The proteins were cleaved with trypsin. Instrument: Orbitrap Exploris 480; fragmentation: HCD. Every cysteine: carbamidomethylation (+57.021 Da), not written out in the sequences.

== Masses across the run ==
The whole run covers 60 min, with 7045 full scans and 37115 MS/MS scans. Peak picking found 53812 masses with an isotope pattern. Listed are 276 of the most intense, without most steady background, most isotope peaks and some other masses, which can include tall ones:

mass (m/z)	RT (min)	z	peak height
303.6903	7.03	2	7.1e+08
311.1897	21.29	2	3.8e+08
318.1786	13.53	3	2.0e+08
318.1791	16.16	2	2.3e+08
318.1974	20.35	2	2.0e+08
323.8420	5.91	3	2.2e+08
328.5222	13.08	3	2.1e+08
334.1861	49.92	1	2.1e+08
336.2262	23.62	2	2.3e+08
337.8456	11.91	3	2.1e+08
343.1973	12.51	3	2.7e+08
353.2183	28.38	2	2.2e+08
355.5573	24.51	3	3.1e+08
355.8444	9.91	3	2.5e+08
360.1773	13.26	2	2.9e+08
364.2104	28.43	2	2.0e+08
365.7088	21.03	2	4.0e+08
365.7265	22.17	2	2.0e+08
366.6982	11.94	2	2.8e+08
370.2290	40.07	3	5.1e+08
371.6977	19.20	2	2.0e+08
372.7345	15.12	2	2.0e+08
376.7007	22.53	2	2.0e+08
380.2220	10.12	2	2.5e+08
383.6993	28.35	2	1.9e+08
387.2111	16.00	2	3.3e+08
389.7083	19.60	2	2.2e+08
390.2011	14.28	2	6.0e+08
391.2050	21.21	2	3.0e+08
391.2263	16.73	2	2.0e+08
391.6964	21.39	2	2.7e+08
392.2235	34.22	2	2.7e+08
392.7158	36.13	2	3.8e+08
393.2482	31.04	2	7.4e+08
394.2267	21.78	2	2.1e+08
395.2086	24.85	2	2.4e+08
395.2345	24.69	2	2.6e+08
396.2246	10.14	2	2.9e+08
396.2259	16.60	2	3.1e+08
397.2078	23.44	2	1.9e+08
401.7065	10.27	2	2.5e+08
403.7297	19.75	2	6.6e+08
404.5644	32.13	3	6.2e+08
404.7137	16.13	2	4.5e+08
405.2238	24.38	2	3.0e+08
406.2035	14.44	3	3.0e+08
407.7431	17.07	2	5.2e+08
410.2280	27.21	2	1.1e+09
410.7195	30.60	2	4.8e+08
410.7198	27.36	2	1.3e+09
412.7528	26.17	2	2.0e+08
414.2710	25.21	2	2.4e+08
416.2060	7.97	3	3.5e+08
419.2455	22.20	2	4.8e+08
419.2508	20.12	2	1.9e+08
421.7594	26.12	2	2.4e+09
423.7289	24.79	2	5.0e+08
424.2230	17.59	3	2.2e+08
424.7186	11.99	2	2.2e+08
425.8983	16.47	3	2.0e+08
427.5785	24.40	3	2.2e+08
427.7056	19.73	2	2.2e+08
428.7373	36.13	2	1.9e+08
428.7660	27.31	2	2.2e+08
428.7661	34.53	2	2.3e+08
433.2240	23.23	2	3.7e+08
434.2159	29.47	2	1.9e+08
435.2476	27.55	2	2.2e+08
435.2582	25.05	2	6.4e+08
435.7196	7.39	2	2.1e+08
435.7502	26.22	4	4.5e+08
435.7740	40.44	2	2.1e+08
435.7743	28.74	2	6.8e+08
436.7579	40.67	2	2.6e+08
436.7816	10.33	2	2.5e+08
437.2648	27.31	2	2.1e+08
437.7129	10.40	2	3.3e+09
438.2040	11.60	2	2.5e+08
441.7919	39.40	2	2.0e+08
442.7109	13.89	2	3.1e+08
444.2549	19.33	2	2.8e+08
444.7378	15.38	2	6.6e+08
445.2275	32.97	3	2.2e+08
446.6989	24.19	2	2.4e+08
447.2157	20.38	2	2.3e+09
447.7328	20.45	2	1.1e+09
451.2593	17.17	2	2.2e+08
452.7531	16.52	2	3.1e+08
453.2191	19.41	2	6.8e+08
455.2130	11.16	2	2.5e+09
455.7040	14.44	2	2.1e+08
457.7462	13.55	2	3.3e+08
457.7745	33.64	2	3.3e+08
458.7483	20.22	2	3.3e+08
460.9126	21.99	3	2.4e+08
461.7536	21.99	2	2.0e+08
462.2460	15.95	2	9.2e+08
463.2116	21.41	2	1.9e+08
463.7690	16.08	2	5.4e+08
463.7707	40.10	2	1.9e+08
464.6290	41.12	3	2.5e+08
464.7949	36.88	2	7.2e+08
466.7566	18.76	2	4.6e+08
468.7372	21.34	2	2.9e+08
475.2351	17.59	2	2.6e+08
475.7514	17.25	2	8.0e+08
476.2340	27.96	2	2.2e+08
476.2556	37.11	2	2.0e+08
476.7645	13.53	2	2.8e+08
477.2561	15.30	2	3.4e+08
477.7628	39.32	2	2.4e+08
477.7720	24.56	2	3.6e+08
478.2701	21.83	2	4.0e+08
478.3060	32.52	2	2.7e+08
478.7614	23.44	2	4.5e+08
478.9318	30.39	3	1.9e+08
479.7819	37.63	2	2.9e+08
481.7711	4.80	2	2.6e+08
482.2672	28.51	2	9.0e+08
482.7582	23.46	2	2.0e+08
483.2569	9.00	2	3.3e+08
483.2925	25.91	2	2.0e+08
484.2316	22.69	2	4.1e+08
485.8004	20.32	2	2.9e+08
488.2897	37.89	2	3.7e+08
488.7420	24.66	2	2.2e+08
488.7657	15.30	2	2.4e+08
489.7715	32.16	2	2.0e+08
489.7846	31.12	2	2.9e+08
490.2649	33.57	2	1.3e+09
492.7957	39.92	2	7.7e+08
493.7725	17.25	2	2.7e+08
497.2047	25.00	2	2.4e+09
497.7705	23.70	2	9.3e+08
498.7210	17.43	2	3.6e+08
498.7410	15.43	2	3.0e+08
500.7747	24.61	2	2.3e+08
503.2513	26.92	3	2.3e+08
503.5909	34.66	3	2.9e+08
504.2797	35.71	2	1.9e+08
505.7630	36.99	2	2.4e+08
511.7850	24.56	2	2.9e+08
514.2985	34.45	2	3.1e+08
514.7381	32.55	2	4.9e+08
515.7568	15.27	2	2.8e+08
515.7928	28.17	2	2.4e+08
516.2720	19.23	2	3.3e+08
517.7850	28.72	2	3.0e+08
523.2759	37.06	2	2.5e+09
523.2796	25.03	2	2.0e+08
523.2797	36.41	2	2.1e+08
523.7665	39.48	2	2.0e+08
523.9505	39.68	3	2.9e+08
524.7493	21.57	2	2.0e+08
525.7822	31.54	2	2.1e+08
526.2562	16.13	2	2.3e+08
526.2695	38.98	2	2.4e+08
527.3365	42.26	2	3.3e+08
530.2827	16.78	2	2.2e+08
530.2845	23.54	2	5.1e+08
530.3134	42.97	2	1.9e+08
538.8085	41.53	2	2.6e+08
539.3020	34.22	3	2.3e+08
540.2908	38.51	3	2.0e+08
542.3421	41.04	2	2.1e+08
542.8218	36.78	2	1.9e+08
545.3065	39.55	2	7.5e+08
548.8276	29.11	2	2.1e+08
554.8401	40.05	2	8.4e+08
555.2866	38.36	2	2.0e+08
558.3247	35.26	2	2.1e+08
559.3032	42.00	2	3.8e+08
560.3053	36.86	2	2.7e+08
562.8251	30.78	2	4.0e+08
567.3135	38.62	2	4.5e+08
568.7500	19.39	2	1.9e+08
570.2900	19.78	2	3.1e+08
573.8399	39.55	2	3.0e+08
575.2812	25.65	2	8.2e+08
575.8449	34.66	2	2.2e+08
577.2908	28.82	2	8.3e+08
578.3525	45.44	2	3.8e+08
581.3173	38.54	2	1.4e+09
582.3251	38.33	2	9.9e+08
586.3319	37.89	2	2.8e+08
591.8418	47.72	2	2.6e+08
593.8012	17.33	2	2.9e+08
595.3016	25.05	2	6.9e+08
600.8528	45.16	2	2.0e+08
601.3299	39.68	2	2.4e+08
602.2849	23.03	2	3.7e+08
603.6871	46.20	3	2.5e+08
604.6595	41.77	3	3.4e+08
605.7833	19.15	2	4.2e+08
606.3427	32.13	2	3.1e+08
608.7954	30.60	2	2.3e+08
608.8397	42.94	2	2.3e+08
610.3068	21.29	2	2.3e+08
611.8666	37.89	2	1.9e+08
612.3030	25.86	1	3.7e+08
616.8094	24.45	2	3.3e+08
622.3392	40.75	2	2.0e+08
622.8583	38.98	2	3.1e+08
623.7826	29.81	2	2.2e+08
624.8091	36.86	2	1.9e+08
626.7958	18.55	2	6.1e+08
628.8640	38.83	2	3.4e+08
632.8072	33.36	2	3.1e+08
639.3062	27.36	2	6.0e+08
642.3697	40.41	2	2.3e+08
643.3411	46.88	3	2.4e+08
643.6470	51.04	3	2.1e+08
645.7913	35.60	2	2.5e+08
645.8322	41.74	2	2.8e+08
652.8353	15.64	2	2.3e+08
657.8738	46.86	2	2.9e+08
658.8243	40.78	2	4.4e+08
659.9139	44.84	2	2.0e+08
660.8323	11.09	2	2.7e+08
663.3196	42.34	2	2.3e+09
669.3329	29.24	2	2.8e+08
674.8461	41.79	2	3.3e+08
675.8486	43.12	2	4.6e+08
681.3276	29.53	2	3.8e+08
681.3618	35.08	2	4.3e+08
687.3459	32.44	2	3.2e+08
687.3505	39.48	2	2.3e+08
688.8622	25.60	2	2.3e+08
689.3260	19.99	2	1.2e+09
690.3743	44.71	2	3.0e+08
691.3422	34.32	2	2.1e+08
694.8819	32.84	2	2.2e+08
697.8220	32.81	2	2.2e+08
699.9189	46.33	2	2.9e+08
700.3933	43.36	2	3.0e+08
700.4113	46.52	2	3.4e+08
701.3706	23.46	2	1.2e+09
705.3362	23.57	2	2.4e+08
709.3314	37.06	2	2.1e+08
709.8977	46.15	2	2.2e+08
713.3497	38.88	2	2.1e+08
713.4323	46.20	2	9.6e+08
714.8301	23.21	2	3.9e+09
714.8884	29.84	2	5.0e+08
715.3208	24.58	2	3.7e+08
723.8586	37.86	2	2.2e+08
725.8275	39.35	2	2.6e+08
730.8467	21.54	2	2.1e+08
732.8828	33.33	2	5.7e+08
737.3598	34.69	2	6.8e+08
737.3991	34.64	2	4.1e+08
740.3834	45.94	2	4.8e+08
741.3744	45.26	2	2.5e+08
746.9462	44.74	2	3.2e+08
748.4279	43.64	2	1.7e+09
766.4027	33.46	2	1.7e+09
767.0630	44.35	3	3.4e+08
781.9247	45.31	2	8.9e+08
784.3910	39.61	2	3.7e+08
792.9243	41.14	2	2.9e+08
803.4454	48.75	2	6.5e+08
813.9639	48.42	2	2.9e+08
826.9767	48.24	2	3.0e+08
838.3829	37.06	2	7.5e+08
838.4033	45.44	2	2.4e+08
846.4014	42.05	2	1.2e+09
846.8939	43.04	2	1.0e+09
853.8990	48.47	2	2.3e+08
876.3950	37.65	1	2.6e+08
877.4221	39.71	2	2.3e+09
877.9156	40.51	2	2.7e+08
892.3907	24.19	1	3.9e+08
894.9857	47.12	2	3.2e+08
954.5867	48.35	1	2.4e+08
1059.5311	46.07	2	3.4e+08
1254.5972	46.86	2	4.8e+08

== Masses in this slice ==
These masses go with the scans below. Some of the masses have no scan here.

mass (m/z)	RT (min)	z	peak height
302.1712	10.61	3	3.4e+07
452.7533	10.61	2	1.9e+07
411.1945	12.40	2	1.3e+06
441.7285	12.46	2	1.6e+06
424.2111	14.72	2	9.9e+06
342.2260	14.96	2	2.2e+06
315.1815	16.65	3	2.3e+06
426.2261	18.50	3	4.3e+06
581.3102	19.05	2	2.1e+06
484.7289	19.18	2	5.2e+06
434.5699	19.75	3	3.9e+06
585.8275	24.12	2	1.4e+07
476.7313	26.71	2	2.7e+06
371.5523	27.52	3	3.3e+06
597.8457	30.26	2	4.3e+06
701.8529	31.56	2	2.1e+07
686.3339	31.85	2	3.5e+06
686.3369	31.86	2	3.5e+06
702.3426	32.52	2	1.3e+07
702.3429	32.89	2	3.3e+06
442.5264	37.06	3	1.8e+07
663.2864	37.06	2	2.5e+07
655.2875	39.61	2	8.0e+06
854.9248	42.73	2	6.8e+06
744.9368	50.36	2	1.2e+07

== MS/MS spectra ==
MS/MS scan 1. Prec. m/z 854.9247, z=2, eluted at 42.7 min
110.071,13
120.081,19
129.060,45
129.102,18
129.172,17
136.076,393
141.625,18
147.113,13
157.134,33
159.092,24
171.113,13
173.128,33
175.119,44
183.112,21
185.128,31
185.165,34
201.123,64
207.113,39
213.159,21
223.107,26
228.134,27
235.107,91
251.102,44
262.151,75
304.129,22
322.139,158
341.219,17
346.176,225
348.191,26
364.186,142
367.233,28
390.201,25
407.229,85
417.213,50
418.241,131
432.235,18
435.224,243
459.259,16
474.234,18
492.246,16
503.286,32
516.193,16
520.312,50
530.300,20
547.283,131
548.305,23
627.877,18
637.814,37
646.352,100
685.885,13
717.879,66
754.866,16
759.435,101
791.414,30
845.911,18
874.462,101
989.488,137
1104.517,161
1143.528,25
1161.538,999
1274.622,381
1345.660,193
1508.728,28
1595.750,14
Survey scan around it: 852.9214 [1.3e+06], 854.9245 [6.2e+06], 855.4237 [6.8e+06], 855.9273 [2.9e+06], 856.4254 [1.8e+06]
Peaks accounted for:
ion	m/z
y1	175.12
y2	262.15
y4	418.24
y5	547.28
y6	646.35
y7	759.44
y8	874.46
y9	989.49
y10	1104.52
y11	1161.54
y12	1274.62
y12++	637.81
y13	1345.66
y14	1508.73
y14++	754.87
y15	1595.75
b2	201.12
b3	364.19
b4	435.22
b5	548.31
y11-H2O	1143.53
b2-H2O	183.11
b3-H2O	346.18
b4-H2O	417.21
b5-H2O	530.30
a2	173.13
a4	407.23
a5	520.31
parent-H2O++	845.91
internal AL-CO	157.13
internal LG	171.11
internal AL	185.13
internal LV-CO	185.17
internal YA-CO	207.11
internal LV	213.16
internal SY-CO	223.11
internal YA	235.11
internal SY	251.10
internal SYA-H2O	304.13
internal SYA	322.14
internal YAL	348.19
imm Y	136.08
Match: LSYALGDDDLVEGVSR, confident, 99%

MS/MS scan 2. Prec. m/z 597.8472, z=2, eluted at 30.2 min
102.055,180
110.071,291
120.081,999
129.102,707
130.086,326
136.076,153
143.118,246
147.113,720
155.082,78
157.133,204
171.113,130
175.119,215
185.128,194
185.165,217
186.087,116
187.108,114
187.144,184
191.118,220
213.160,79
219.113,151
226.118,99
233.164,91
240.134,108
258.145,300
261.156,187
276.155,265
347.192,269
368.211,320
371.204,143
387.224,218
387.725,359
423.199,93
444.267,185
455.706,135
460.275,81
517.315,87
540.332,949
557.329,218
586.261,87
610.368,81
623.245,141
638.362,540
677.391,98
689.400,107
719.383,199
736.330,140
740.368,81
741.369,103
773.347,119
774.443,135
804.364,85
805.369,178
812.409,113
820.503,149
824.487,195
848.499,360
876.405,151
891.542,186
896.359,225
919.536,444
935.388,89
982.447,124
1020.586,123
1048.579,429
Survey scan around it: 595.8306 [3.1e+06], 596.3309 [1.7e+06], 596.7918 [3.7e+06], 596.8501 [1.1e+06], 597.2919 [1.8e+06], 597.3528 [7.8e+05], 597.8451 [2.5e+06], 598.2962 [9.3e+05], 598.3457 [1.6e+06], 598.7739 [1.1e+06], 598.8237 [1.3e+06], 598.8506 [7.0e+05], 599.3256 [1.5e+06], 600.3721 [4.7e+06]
Peaks accounted for:
ion	m/z
y1	147.11
y2	276.16
y3	347.19
y4	460.28
y5	557.33
y8	824.49
y10++	540.33
b3	371.20
b6	638.36
b7++	368.21
b8	848.50
b9	919.54
b10	1048.58
y1-H2O	129.10
y1-NH3	130.09
y2-H2O	258.15
a2	187.11
a6	610.37
a8	820.50
a9	891.54
a10	1020.59
imm E	102.06
Match: DVRPGLPLAEK, confident, 99%

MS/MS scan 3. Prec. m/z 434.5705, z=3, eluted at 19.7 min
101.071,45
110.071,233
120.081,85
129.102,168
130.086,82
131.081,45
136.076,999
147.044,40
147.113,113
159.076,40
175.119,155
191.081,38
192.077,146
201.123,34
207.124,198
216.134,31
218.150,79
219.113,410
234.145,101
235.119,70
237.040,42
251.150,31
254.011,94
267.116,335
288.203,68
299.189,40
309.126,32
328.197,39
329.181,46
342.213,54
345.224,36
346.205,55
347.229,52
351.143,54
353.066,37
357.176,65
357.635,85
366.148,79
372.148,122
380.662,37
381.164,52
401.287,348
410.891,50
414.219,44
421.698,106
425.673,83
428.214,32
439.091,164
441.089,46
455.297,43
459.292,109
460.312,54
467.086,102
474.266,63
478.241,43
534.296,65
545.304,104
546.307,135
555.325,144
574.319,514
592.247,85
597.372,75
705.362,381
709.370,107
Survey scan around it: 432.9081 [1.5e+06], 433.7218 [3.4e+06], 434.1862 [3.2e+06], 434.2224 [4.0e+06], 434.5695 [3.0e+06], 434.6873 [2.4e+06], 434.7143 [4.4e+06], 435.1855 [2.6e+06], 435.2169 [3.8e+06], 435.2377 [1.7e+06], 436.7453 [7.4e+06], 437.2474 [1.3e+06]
Peaks accounted for:
ion	m/z
y1	147.11
y2	234.15
y3	347.23
y4	460.31
y5	597.37
y5++	299.19
y10++	534.30
b2	235.12
b6	592.25
b8++	421.70
b9++	478.24
y1-H2O	129.10
y1-NH3	130.09
y2-H2O	216.13
a2	207.12
imm H	110.07
Match: (+26.02)-AHGGENIHIISK, likely, 80%; else something unlisted, unlikely, 20%

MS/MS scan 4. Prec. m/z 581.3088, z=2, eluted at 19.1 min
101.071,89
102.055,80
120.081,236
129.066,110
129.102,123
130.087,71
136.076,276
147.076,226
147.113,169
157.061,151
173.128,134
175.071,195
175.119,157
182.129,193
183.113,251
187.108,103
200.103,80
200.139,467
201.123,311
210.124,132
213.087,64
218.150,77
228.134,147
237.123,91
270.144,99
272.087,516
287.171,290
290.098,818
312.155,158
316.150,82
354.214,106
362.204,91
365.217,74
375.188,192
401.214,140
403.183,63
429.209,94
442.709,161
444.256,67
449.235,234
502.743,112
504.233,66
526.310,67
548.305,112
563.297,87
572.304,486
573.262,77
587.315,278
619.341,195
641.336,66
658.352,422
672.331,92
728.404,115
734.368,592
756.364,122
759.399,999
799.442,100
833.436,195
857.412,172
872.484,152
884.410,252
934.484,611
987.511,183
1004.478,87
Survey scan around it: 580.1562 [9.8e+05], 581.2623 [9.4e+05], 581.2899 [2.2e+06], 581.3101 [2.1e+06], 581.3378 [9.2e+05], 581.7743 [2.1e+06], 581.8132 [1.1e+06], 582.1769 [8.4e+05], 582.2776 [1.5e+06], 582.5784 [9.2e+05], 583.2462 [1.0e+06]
Peaks accounted for:
ion	m/z
y1	147.11
y2	218.15
y4	362.20
y5	449.24
y6	548.31
y7	619.34
y8	734.37
y9	833.44
y10	934.48
b2	228.13
y1-H2O	129.10
y1-NH3	130.09
y2-NH3	201.12
y3-H2O	287.17
b2-H2O	210.12
b3-NH3	312.16
a1	101.07
a2	200.14
parent-H2O++	572.30
internal TVD	316.15
Match: QVTVDAVSGSAK, confident, 99%

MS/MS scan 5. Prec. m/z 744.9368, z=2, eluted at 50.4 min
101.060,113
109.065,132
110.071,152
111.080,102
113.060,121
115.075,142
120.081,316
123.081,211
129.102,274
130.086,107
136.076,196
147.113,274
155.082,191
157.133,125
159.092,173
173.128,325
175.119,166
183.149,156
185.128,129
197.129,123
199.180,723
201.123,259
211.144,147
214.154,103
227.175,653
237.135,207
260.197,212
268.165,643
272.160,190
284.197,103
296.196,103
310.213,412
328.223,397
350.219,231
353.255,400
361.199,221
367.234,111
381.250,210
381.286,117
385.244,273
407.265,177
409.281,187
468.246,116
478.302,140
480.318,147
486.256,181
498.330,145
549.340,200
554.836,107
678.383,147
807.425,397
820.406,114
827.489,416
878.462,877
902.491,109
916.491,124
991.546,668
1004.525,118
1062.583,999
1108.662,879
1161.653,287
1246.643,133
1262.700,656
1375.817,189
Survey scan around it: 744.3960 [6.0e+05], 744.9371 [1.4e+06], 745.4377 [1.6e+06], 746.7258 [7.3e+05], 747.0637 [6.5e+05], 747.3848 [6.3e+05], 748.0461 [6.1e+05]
Peaks accounted for:
ion	m/z
y1	147.11
y2	260.20
y3	407.27
y4	478.30
y5	549.34
y6	678.38
y7	807.43
y8	878.46
y9	991.55
y10	1062.58
y11	1161.65
y12	1262.70
b2	227.18
b3	328.22
b5	498.33
y1-H2O	129.10
y1-NH3	130.09
b3-H2O	310.21
b4-H2O	409.28
b5-H2O	480.32
a2	199.18
internal AL-CO	157.13
internal TV-CO	173.13
internal AL	185.13
internal TV	201.12
internal TVA	272.16
internal VAL	284.20
internal LTVA	385.24
imm F	120.08
Match: ILTVALAEEAAFLK, confident, 99%

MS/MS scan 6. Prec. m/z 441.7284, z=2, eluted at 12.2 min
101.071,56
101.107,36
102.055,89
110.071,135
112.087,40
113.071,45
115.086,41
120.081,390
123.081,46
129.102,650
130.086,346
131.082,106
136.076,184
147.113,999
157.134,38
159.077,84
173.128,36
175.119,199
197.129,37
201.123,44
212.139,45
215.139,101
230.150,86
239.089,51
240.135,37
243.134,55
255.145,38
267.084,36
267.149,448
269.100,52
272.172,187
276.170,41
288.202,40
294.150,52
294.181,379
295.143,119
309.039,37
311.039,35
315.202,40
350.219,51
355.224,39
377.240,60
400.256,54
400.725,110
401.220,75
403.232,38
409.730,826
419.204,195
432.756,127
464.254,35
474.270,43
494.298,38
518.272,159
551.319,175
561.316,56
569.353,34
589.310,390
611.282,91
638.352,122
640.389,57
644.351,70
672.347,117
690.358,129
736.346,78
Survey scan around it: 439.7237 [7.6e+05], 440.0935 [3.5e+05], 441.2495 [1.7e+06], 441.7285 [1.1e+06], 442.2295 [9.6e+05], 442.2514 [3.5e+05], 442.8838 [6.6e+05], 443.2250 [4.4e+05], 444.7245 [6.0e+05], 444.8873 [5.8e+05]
Peaks accounted for:
ion	m/z
y1	147.11
y2	294.15
y4	464.25
b3	419.20
b4	518.27
b5	589.31
b6	736.35
y1-H2O	129.10
y1-NH3	130.09
y2-CH4SO	230.15
y4-CH4SO	400.26
b6-CH4SO	672.35
a5	561.32
parent-CH4SO++	409.73
imm K	101.11
imm R-NH3	112.09
imm F	120.08
Match: RFDVAM(+15.99)K, probable, 90%

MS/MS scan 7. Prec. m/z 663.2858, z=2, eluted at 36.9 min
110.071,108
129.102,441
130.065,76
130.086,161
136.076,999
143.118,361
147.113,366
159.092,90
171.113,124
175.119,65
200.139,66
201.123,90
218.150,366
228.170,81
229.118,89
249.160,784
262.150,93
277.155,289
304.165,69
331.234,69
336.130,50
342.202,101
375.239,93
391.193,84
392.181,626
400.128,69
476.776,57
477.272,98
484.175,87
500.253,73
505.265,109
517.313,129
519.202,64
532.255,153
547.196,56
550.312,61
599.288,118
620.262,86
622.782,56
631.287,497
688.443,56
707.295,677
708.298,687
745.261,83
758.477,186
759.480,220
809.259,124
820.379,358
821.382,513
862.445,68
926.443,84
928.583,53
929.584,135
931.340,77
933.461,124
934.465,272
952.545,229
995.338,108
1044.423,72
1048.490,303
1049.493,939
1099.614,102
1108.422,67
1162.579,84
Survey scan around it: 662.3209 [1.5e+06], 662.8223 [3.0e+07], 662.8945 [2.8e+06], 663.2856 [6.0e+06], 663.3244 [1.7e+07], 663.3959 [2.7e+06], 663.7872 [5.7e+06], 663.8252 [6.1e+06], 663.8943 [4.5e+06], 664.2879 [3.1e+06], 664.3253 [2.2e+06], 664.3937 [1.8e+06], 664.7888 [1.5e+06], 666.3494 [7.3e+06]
Peaks accounted for:
ion	m/z
y1	147.11
y2	218.15
y3	331.23
y4	517.31
y7	926.44
y8++	532.26
b3	400.13
b4	547.20
b6	809.26
b7	995.34
b8	1108.42
y1-H2O	129.10
y1-NH3	130.09
y2-H2O	200.14
y2-NH3	201.12
y7-CH4SO	862.45
y8-CH4SO++	500.25
b3-CH4SO	336.13
b6-CH4SO	745.26
b7-CH4SO	931.34
b8-CH4SO	1044.42
a4	519.20
parent-CH4SO++	631.29
imm H	110.07
imm W	159.09
Match: M(+15.99)DHFM(+15.99)DWLAK, confident, 99%
Likely also present: YLDLISNDESR/2 at m/z 662.82, with y1 175.12, y2 262.15, b2 277.16, y3 391.19, b3 392.18, b4 505.27, y5 620.26, y6 707.30, y7 820.38, y8 933.46, y9 1048.49

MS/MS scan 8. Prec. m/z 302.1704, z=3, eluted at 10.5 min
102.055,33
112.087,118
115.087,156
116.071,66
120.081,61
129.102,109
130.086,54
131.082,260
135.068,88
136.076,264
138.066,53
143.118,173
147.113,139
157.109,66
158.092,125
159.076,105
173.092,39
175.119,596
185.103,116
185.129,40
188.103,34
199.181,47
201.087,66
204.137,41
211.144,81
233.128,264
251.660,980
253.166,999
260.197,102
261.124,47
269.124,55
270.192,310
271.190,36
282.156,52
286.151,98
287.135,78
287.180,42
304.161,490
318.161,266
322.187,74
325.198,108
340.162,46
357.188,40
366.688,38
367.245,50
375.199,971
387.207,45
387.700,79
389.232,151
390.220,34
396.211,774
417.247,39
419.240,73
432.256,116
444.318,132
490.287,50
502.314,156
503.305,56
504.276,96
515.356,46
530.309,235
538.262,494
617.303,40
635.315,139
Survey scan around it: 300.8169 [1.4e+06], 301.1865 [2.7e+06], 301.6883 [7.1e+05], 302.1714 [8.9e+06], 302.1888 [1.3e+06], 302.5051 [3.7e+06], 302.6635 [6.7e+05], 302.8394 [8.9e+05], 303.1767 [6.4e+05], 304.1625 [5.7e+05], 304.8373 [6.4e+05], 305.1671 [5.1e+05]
Peaks accounted for:
ion	m/z
y1	175.12
y2	304.16
y3	375.20
y3++	188.10
y4	538.26
y5	635.32
y5++	318.16
y6++	396.21
b2	270.19
b3	367.25
b4	530.31
y1-H2O	157.11
y1-NH3	158.09
y2-H2O	286.15
y2-NH3	287.14
y3-H2O	357.19
y4-NH3++	261.12
y5-H2O	617.30
y6-H2O++	387.21
y6-NH3++	387.70
b2-NH3	253.17
a4	502.31
internal AE-CO	173.09
internal AE	201.09
imm E	102.06
imm R-NH3	112.09
imm Y	136.08
Match: LRPYAER, confident, 99%

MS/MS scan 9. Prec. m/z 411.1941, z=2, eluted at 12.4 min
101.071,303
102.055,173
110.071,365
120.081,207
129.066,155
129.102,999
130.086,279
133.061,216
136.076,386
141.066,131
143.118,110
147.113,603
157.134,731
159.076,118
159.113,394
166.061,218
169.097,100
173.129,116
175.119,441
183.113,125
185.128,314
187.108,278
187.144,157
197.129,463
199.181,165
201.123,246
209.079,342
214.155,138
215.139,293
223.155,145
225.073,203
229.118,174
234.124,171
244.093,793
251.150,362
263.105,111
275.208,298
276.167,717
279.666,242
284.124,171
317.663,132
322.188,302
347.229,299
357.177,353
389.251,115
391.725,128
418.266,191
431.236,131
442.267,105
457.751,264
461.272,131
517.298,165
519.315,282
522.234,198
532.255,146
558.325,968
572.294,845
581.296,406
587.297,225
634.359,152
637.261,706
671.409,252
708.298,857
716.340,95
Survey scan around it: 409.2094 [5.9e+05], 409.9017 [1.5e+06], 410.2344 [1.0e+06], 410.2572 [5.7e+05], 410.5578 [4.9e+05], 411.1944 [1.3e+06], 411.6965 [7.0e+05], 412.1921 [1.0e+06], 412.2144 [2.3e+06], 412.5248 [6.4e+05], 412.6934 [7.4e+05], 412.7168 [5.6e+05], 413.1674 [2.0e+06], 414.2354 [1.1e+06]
Peaks accounted for:
ion	m/z
y1	175.12
y2	276.17
y4	522.23
y5	637.26
y6	708.30
b2	185.13
a2	157.13
Match: IADMDTR, confident, 98%

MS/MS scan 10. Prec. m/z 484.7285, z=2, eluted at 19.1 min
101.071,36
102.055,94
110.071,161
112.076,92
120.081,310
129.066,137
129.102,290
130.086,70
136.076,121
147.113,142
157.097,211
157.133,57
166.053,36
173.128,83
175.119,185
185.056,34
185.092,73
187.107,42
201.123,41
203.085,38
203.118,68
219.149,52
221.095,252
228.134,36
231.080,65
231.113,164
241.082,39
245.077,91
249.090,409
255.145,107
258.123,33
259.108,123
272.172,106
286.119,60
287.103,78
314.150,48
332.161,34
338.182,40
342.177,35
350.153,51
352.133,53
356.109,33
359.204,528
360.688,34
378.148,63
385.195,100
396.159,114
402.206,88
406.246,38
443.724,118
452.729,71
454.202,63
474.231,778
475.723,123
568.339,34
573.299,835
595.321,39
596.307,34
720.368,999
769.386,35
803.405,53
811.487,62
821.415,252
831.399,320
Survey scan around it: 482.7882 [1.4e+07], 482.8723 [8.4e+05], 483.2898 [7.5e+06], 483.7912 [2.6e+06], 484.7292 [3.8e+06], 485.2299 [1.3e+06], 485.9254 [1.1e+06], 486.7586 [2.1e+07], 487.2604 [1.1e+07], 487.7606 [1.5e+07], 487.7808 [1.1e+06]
Peaks accounted for:
ion	m/z
y1	175.12
y2	272.17
y3	359.20
y4	474.23
y5	573.30
y6	720.37
y6++	360.69
y7	821.42
b2	249.09
b3	396.16
y2-NH3	255.15
y3-NH3	342.18
y7-H2O	803.41
y7-H2O++	402.21
b2-CH4SO	185.09
b2-H2O	231.08
b3-CH4SO	332.16
b3-H2O	378.15
a2	221.10
parent-CH4SO++	452.73
parent-H2O++	475.72
imm F	120.08
Match: M(+15.99)TFVDSPR, confident, 99%

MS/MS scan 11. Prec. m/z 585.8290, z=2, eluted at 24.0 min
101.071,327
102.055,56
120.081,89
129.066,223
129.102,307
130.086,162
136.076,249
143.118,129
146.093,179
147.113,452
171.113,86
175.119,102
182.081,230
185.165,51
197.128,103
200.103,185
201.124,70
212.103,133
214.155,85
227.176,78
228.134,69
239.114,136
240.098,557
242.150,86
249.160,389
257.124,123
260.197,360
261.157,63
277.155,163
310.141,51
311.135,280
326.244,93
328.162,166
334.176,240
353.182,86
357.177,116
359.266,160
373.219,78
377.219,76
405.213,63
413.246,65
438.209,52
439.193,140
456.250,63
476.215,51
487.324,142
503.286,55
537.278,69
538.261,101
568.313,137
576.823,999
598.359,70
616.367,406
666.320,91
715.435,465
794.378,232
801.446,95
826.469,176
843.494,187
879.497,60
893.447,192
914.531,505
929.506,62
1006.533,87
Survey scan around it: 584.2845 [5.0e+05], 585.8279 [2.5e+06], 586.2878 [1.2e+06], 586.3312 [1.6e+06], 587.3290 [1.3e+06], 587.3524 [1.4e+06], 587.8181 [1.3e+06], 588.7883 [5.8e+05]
Peaks accounted for:
ion	m/z
y1	147.11
y2	260.20
y3	359.27
y4	487.32
y5	616.37
y6	715.44
y7	843.49
y8	914.53
b2	257.12
b3	328.16
y1-H2O	129.10
y1-NH3	130.09
y5-H2O	598.36
y7-NH3	826.47
y7-H2O++	413.25
b2-H2O	239.11
b2-NH3	240.10
b3-NH3	311.14
b4-H2O	438.21
b4-NH3	439.19
b5-H2O	537.28
b5-NH3	538.26
b6-H2O	666.32
b7-H2O	794.38
b8-H2O	893.45
b9-H2O	1006.53
a1	101.07
parent-H2O++	576.82
internal QA	200.10
internal QV	228.13
internal QVE	357.18
imm E	102.06
Match: QQAQVEQVLK, confident, 99%

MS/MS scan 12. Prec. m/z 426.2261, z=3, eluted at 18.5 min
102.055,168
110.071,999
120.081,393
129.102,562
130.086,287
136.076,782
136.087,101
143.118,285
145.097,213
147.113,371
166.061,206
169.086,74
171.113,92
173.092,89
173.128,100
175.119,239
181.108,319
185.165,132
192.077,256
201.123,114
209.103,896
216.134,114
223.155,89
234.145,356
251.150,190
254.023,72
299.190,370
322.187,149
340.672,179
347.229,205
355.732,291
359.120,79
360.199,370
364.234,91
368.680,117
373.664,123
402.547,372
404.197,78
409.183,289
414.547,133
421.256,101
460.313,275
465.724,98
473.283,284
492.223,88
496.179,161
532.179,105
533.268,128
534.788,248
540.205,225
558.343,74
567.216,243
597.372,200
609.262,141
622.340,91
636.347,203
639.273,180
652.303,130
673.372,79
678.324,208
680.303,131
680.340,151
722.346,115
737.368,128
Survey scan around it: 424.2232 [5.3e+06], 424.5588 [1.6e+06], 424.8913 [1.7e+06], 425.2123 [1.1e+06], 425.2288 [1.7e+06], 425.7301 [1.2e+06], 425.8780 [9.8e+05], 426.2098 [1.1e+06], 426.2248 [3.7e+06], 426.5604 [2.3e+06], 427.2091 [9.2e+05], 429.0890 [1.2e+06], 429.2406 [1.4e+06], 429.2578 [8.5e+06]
Peaks accounted for:
ion	m/z
y1	147.11
y2	234.15
y3	347.23
y4	460.31
y5	597.37
y5++	299.19
y6++	355.73
y10++	534.79
y11+++	402.55
b2	209.10
b6	567.22
b7	680.30
b8++	409.18
b9++	465.72
y1-H2O	129.10
y1-NH3	130.09
y2-H2O	216.13
a2	181.11
a7	652.30
internal IS-CO	173.13
internal IS	201.12
internal IH-CO	223.16
internal IH	251.15
internal GGEN(+0.98)	359.12
internal IHI	364.23
imm E	102.06
imm H	110.07
Match: AHGGEN(+0.98)IHIISK, probable, 95%

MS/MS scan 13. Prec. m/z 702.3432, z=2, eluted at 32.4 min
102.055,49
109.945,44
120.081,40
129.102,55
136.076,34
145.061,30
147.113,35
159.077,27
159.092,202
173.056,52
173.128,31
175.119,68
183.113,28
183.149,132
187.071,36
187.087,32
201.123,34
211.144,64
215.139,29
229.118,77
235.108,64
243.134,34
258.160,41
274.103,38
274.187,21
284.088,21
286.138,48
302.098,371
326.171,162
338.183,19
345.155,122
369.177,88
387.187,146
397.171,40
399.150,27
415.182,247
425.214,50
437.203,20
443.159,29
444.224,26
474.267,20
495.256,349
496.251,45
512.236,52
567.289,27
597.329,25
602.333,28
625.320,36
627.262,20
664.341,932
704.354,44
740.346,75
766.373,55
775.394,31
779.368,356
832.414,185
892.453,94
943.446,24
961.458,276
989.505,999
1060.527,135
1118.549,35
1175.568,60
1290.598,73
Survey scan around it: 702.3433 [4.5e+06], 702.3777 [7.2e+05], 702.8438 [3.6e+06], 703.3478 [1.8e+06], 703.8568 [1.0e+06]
Peaks accounted for:
ion	m/z
y1	175.12
y2	338.18
y3	425.21
y4	496.25
y5	567.29
y6	664.34
y7	779.37
y8	892.45
y9	989.51
y9++	495.26
y10	1118.55
y11	1175.57
y12	1290.60
b2	229.12
b3	286.14
b4	415.18
b5	512.24
b6	625.32
b7	740.35
b4-H2O	397.17
b10-H2O	961.46
a2	201.12
a4	387.19
a6	597.33
internal N(+0.98)G-CO	145.06
internal AS	159.08
internal N(+0.98)G	173.06
internal PI-CO	183.15
internal GE	187.07
internal PI	211.14
internal N(+0.98)GE-H2O	284.09
internal N(+0.98)GE	302.10
internal PID	326.17
internal N(+0.98)GEP	399.15
imm E	102.06
imm Y	136.08
Match: LN(+0.98)GEPIDPAASYR, confident, 99%

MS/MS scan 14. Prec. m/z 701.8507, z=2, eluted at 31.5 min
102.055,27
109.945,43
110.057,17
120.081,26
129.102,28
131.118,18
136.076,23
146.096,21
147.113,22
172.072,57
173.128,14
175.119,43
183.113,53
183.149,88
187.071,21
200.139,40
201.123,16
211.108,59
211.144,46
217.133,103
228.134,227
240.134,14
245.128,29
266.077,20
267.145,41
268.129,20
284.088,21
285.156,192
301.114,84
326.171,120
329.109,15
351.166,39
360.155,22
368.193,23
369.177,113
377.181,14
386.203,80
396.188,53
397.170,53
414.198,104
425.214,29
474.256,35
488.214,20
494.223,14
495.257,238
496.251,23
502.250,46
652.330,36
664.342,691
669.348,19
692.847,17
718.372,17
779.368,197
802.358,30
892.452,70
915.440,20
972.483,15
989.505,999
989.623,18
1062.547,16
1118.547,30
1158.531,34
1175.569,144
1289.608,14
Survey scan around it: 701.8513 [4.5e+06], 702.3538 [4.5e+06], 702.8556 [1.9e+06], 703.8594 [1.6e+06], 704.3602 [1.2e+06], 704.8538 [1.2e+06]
Relative to scan 13, the neutral mass is about 0.99 Da lighter. Shared peaks include that scan's y4, y6, y7, y8, y9, y9++, y10 and y11. Shifted by that mass: that scan's b2 to 228.13, b3 to 285.16, b4 to 414.20, y12 to 1289.61.
Peaks accounted for:
ion	m/z
y1	175.12
y3	425.21
y4	496.25
y6	664.34
y7	779.37
y8	892.45
y9	989.51
y9++	495.26
y10	1118.55
y11	1175.57
y12	1289.61
b2	228.13
b3	285.16
b4	414.20
y9-NH3	972.48
b2-NH3	211.11
b3-H2O	267.15
b3-NH3	268.13
b4-H2O	396.19
b4-NH3	397.17
b5-NH3	494.22
a2	200.14
a4	386.20
parent-H2O++	692.85
internal NG	172.07
internal PI-CO	183.15
internal GE	187.07
internal PI	211.14
internal PAA	240.13
internal NGE	301.11
internal PID	326.17
imm E	102.06
imm Y	136.08
Match: LNGEPIDPAASYR, confident, 99%

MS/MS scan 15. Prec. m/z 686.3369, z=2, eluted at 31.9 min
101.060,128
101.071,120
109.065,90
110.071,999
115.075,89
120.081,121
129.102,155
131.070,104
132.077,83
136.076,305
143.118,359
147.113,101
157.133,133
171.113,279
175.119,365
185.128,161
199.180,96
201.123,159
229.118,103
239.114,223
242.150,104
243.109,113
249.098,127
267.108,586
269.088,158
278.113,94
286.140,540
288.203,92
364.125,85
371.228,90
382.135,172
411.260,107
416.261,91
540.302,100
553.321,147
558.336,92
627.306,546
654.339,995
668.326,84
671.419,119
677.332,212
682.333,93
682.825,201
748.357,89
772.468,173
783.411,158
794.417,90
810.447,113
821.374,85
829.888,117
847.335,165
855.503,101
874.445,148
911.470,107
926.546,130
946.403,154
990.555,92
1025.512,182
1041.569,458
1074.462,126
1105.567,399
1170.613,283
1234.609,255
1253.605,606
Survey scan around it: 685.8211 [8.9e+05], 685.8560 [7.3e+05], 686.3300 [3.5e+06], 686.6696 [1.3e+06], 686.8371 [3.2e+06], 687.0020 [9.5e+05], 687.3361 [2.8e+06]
Peaks accounted for:
ion	m/z
y1	175.12
y2	288.20
y5	558.34
y6	671.42
y7	772.47
y10	1105.57
y11	1234.61
b2	267.11
b3	382.14
b2-H2O	249.10
b3-H2O	364.13
a2	239.11
parent-H2O++	677.33
imm Q	101.07
imm H	110.07
Match: HEDSMTLAQALR, confident, 99%

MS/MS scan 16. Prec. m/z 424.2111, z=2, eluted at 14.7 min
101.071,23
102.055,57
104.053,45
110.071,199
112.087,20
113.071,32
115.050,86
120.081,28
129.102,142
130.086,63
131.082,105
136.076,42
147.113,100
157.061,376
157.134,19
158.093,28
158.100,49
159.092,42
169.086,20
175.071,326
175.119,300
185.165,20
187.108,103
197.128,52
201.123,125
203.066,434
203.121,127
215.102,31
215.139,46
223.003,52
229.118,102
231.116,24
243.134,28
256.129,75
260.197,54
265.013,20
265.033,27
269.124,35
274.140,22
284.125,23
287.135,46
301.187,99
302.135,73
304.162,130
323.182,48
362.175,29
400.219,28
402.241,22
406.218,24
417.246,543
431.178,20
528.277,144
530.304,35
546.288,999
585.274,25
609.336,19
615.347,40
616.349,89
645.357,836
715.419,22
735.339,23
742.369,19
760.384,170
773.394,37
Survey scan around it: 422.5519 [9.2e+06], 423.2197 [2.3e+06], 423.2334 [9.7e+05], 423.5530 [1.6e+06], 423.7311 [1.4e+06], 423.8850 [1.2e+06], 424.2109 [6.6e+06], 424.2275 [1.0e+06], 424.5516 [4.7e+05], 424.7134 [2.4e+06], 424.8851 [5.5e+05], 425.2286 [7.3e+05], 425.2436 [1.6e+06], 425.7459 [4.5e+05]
Peaks accounted for:
ion	m/z
y1	175.12
y2	304.16
y3	417.25
y4	546.29
y5	645.36
y5++	323.18
y6	760.38
b2	203.07
b3	302.14
b4	431.18
y1-NH3	158.09
y2-NH3	287.14
y3-NH3	400.22
y4-H2O	528.28
y6-H2O	742.37
b3-H2O	284.13
a2	175.07
a3	274.14
internal DV-CO	187.11
internal VE-CO	201.12
internal DV	215.10
internal EL-CO	215.14
internal VE	229.12
internal EL	243.13
imm E	102.06
imm R-NH3	112.09
Match: SDVELER, confident, 99%

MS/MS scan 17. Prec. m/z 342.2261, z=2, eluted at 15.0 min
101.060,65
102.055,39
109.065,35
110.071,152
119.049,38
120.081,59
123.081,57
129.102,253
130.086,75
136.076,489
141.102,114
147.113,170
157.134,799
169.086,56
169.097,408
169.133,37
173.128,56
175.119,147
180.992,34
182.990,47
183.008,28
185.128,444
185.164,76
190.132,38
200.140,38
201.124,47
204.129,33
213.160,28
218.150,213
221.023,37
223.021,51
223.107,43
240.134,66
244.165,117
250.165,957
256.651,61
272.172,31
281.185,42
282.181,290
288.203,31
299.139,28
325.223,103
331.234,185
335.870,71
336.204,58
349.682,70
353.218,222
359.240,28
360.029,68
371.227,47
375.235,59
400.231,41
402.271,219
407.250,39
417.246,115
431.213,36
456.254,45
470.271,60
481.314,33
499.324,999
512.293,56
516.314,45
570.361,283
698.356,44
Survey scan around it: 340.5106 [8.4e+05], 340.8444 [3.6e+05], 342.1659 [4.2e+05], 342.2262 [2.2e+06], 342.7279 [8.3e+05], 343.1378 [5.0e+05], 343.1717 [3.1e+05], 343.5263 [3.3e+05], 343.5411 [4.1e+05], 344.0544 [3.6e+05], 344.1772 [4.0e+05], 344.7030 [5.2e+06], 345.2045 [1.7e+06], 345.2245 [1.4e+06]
Peaks accounted for:
ion	m/z
y1	147.11
y2	218.15
y3	331.23
y4	402.27
y5	499.32
y5++	250.17
y6	570.36
b2	185.13
b3	282.18
b4	353.22
y1-H2O	129.10
y1-NH3	130.09
y2-H2O	200.14
y2-NH3	201.12
a2	157.13
a4	325.22
internal AP-CO	141.10
internal AP	169.10
internal APA	240.13
Match: IAPAIAK, probable, 90%

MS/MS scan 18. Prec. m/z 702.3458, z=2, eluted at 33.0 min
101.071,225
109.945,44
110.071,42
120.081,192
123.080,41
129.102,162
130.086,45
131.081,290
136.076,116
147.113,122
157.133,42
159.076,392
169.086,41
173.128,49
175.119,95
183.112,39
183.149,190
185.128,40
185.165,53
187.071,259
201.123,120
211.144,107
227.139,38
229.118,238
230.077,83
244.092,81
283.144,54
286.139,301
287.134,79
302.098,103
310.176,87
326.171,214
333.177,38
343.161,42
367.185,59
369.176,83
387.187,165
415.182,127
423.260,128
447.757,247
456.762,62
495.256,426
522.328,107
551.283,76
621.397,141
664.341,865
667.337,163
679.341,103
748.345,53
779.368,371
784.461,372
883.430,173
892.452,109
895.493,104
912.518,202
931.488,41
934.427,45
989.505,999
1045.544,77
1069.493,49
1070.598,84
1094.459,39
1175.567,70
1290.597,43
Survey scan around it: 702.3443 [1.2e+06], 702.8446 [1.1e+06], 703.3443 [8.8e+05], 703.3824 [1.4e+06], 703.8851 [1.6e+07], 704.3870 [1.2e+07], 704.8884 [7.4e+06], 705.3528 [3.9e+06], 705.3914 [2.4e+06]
The same precursor as scan 13. Shared peaks include that scan's y1, y6, y7, y8, y9, y9++, y11 and y12.
Peaks accounted for:
ion	m/z
y1	175.12
y6	664.34
y7	779.37
y8	892.45
y9	989.51
y9++	495.26
y11	1175.57
y12	1290.60
b2	229.12
b3	286.14
b4	415.18
a2	201.12
a4	387.19
internal AS-CO	131.08
internal AS	159.08
internal PI-CO	183.15
internal GE	187.07
internal PI	211.14
internal N(+0.98)GE	302.10
internal PID	326.17
imm Y	136.08
Match: LN(+0.98)GEPIDPAASYR, confident, 99%

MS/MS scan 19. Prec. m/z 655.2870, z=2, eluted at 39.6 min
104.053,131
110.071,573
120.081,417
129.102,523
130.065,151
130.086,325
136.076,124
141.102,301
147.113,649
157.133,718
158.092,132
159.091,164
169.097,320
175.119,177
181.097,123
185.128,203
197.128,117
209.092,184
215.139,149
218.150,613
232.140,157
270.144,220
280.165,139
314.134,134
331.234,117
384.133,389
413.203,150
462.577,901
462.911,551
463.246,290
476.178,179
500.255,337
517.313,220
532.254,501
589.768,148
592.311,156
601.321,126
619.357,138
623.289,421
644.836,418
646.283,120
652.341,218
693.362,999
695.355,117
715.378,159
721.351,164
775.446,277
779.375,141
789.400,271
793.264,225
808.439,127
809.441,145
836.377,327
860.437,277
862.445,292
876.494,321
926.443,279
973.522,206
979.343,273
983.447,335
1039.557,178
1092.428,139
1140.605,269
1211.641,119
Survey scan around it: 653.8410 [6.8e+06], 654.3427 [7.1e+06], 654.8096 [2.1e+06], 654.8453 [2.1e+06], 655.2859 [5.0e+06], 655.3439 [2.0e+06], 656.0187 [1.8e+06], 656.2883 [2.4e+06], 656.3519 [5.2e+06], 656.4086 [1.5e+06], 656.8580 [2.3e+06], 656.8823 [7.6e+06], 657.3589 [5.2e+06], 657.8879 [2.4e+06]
Relative to scan 7, this peptide measures about 16.00 Da lighter. The peaks in common include scan 7's y1, y2, y3, y4, y7 and y8++. Moved by the same mass: that scan's b3 to 384.13, b6 to 793.26, b7 to 979.34, b8 to 1092.43.
Peaks accounted for:
ion	m/z
y1	147.11
y2	218.15
y3	331.23
y4	517.31
y6	779.38
y7	926.44
y8++	532.25
y9++	589.77
b3	384.13
b6	793.26
b7	979.34
b8	1092.43
y1-H2O	129.10
y1-NH3	130.09
y6-CH4SO	715.38
y7-CH4SO	862.45
y8-CH4SO++	500.26
parent-CH4SO++	623.29
parent-H2O++	646.28
imm M	104.05
imm H	110.07
imm F	120.08
imm W	159.09
Match: MDHFM(+15.99)DWLAK, confident, 99%

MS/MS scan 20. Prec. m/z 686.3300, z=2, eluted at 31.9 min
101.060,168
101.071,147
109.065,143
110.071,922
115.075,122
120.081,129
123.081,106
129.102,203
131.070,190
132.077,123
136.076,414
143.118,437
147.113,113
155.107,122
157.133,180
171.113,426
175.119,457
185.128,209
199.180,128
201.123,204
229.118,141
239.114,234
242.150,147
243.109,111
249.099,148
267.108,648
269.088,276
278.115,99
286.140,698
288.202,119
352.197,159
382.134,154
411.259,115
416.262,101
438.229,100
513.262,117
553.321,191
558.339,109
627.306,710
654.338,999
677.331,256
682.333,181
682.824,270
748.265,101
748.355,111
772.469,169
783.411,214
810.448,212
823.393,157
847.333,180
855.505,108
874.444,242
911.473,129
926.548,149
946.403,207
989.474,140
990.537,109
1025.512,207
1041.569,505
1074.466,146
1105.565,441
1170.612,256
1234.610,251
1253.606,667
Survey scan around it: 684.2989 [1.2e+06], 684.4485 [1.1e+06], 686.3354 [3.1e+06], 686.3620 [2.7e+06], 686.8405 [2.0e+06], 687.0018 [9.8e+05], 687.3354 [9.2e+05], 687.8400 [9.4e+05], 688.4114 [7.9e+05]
Same precursor as scan 15 and at about the same time. Shared peaks include that scan's b2, b3, y1, y2, y5, y7, y10 and y11.
Peaks accounted for:
ion	m/z
y1	175.12
y2	288.20
y5	558.34
y7	772.47
y9	990.54
y10	1105.57
y11	1234.61
b2	267.11
b3	382.13
b2-H2O	249.10
a2	239.11
parent-H2O++	677.33
imm Q	101.07
imm H	110.07
Match: HEDSMTLAQALR, probable, 90%

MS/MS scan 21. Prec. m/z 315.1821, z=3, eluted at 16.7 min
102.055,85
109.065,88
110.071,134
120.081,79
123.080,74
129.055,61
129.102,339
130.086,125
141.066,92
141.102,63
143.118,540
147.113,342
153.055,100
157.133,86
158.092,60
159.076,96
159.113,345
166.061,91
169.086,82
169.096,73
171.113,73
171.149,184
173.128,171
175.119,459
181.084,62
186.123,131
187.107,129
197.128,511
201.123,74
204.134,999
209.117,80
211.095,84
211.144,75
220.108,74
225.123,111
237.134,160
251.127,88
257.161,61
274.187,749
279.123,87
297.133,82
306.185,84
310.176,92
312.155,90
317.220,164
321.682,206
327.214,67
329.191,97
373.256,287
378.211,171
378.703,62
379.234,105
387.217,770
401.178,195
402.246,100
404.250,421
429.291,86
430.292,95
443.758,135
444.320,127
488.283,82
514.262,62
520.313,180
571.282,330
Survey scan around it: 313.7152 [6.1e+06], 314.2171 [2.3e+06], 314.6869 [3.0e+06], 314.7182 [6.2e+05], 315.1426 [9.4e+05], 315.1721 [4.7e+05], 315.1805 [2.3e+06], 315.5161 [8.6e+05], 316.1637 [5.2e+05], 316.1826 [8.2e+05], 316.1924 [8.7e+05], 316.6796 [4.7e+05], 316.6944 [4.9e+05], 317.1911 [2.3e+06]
Peaks accounted for:
ion	m/z
y1	175.12
y2	274.19
y3	373.26
y4	488.28
y6++	387.22
y7++	443.76
b2	171.11
b3	327.21
b5	571.28
y1-NH3	158.09
y2-NH3	257.16
y6-H2O++	378.21
y6-NH3++	378.70
a2	143.12
internal RED	401.18
internal LRED	514.26
imm E	102.06
Match: GLREDVVR, confident, 99%

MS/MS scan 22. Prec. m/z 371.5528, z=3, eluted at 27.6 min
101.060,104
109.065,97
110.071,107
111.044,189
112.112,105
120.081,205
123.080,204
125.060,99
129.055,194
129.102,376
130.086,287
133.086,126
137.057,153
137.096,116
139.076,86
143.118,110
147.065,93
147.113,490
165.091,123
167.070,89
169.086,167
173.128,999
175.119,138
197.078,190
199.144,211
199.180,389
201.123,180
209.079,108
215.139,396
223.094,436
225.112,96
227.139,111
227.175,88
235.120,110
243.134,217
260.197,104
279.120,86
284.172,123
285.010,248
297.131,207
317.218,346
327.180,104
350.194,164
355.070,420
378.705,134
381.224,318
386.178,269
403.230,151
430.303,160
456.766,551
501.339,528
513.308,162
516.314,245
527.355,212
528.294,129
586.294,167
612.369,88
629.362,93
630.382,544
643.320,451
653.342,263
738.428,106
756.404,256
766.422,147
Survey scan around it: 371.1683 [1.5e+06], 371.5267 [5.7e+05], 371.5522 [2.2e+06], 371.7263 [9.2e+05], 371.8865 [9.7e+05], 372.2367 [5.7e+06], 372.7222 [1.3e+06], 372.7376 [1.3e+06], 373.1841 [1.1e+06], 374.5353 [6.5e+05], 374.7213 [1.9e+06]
Peaks accounted for:
ion	m/z
y1	147.11
y2	260.20
y3	317.22
y4	430.30
y5	527.36
y8++	456.77
y9++	513.31
b2	201.12
b5	586.29
y1-H2O	129.10
y1-NH3	130.09
a2	173.13
internal NRD	386.18
Match: SLNRDPLGLK, confident, 99%

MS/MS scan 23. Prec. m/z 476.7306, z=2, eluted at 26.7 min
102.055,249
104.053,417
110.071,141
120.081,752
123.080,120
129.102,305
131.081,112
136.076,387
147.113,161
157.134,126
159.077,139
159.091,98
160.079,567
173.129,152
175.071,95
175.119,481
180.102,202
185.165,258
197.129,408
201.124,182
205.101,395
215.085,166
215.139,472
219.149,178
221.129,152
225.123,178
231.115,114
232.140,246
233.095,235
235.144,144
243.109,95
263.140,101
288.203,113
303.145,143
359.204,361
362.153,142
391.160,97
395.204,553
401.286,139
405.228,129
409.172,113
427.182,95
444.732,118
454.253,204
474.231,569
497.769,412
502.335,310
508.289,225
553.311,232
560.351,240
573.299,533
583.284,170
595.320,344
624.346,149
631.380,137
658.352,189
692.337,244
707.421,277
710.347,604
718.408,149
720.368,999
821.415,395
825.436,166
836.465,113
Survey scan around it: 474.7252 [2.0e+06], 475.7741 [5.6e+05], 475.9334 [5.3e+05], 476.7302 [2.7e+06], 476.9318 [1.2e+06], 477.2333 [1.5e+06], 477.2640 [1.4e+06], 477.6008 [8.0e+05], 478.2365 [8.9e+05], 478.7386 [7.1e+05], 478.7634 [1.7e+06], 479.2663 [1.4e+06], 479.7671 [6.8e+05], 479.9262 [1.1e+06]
Relative to scan 10, the neutral mass is about 16.00 Da lighter. Recurring here: that scan's y1, y3, y4, y5, y6 and y7. Moved by the same mass: that scan's b2 to 233.10.
Peaks accounted for:
ion	m/z
y1	175.12
y3	359.20
y4	474.23
y5	573.30
y6	720.37
y7	821.42
b2	233.10
b2-H2O	215.09
b3-H2O	362.15
a2	205.10
imm M	104.05
imm F	120.08
Match: MTFVDSPR, confident, 99%
Likely also present: IARPDASSETLIR/3 at m/z 476.93, with y2 288.20, y3 401.29, y4 502.34, b5 553.31, b6 624.35, y5 631.38, y6 718.41

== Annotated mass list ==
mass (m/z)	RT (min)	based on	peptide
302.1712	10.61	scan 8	LRPYAER
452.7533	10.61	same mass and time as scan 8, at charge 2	LRPYAER
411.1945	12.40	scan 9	IADMDTR
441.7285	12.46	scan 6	RFDVAM(+15.99)K
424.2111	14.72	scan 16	SDVELER
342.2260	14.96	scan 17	IAPAIAK
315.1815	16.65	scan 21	GLREDVVR
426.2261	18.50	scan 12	AHGGEN(+0.98)IHIISK
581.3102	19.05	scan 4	QVTVDAVSGSAK
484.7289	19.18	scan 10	M(+15.99)TFVDSPR
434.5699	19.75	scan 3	(+26.02)-AHGGENIHIISK (uncertain)
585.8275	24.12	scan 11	QQAQVEQVLK
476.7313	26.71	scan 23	MTFVDSPR
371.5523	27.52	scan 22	SLNRDPLGLK
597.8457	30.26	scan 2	DVRPGLPLAEK
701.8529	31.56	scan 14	LNGEPIDPAASYR
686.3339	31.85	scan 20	HEDSMTLAQALR
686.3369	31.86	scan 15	HEDSMTLAQALR
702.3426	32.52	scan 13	LN(+0.98)GEPIDPAASYR
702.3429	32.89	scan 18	LN(+0.98)GEPIDPAASYR
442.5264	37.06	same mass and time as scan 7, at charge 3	M(+15.99)DHFM(+15.99)DWLAK
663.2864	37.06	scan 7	M(+15.99)DHFM(+15.99)DWLAK
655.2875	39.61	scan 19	MDHFM(+15.99)DWLAK
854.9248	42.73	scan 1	LSYALGDDDLVEGVSR
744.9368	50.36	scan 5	ILTVALAEEAAFLK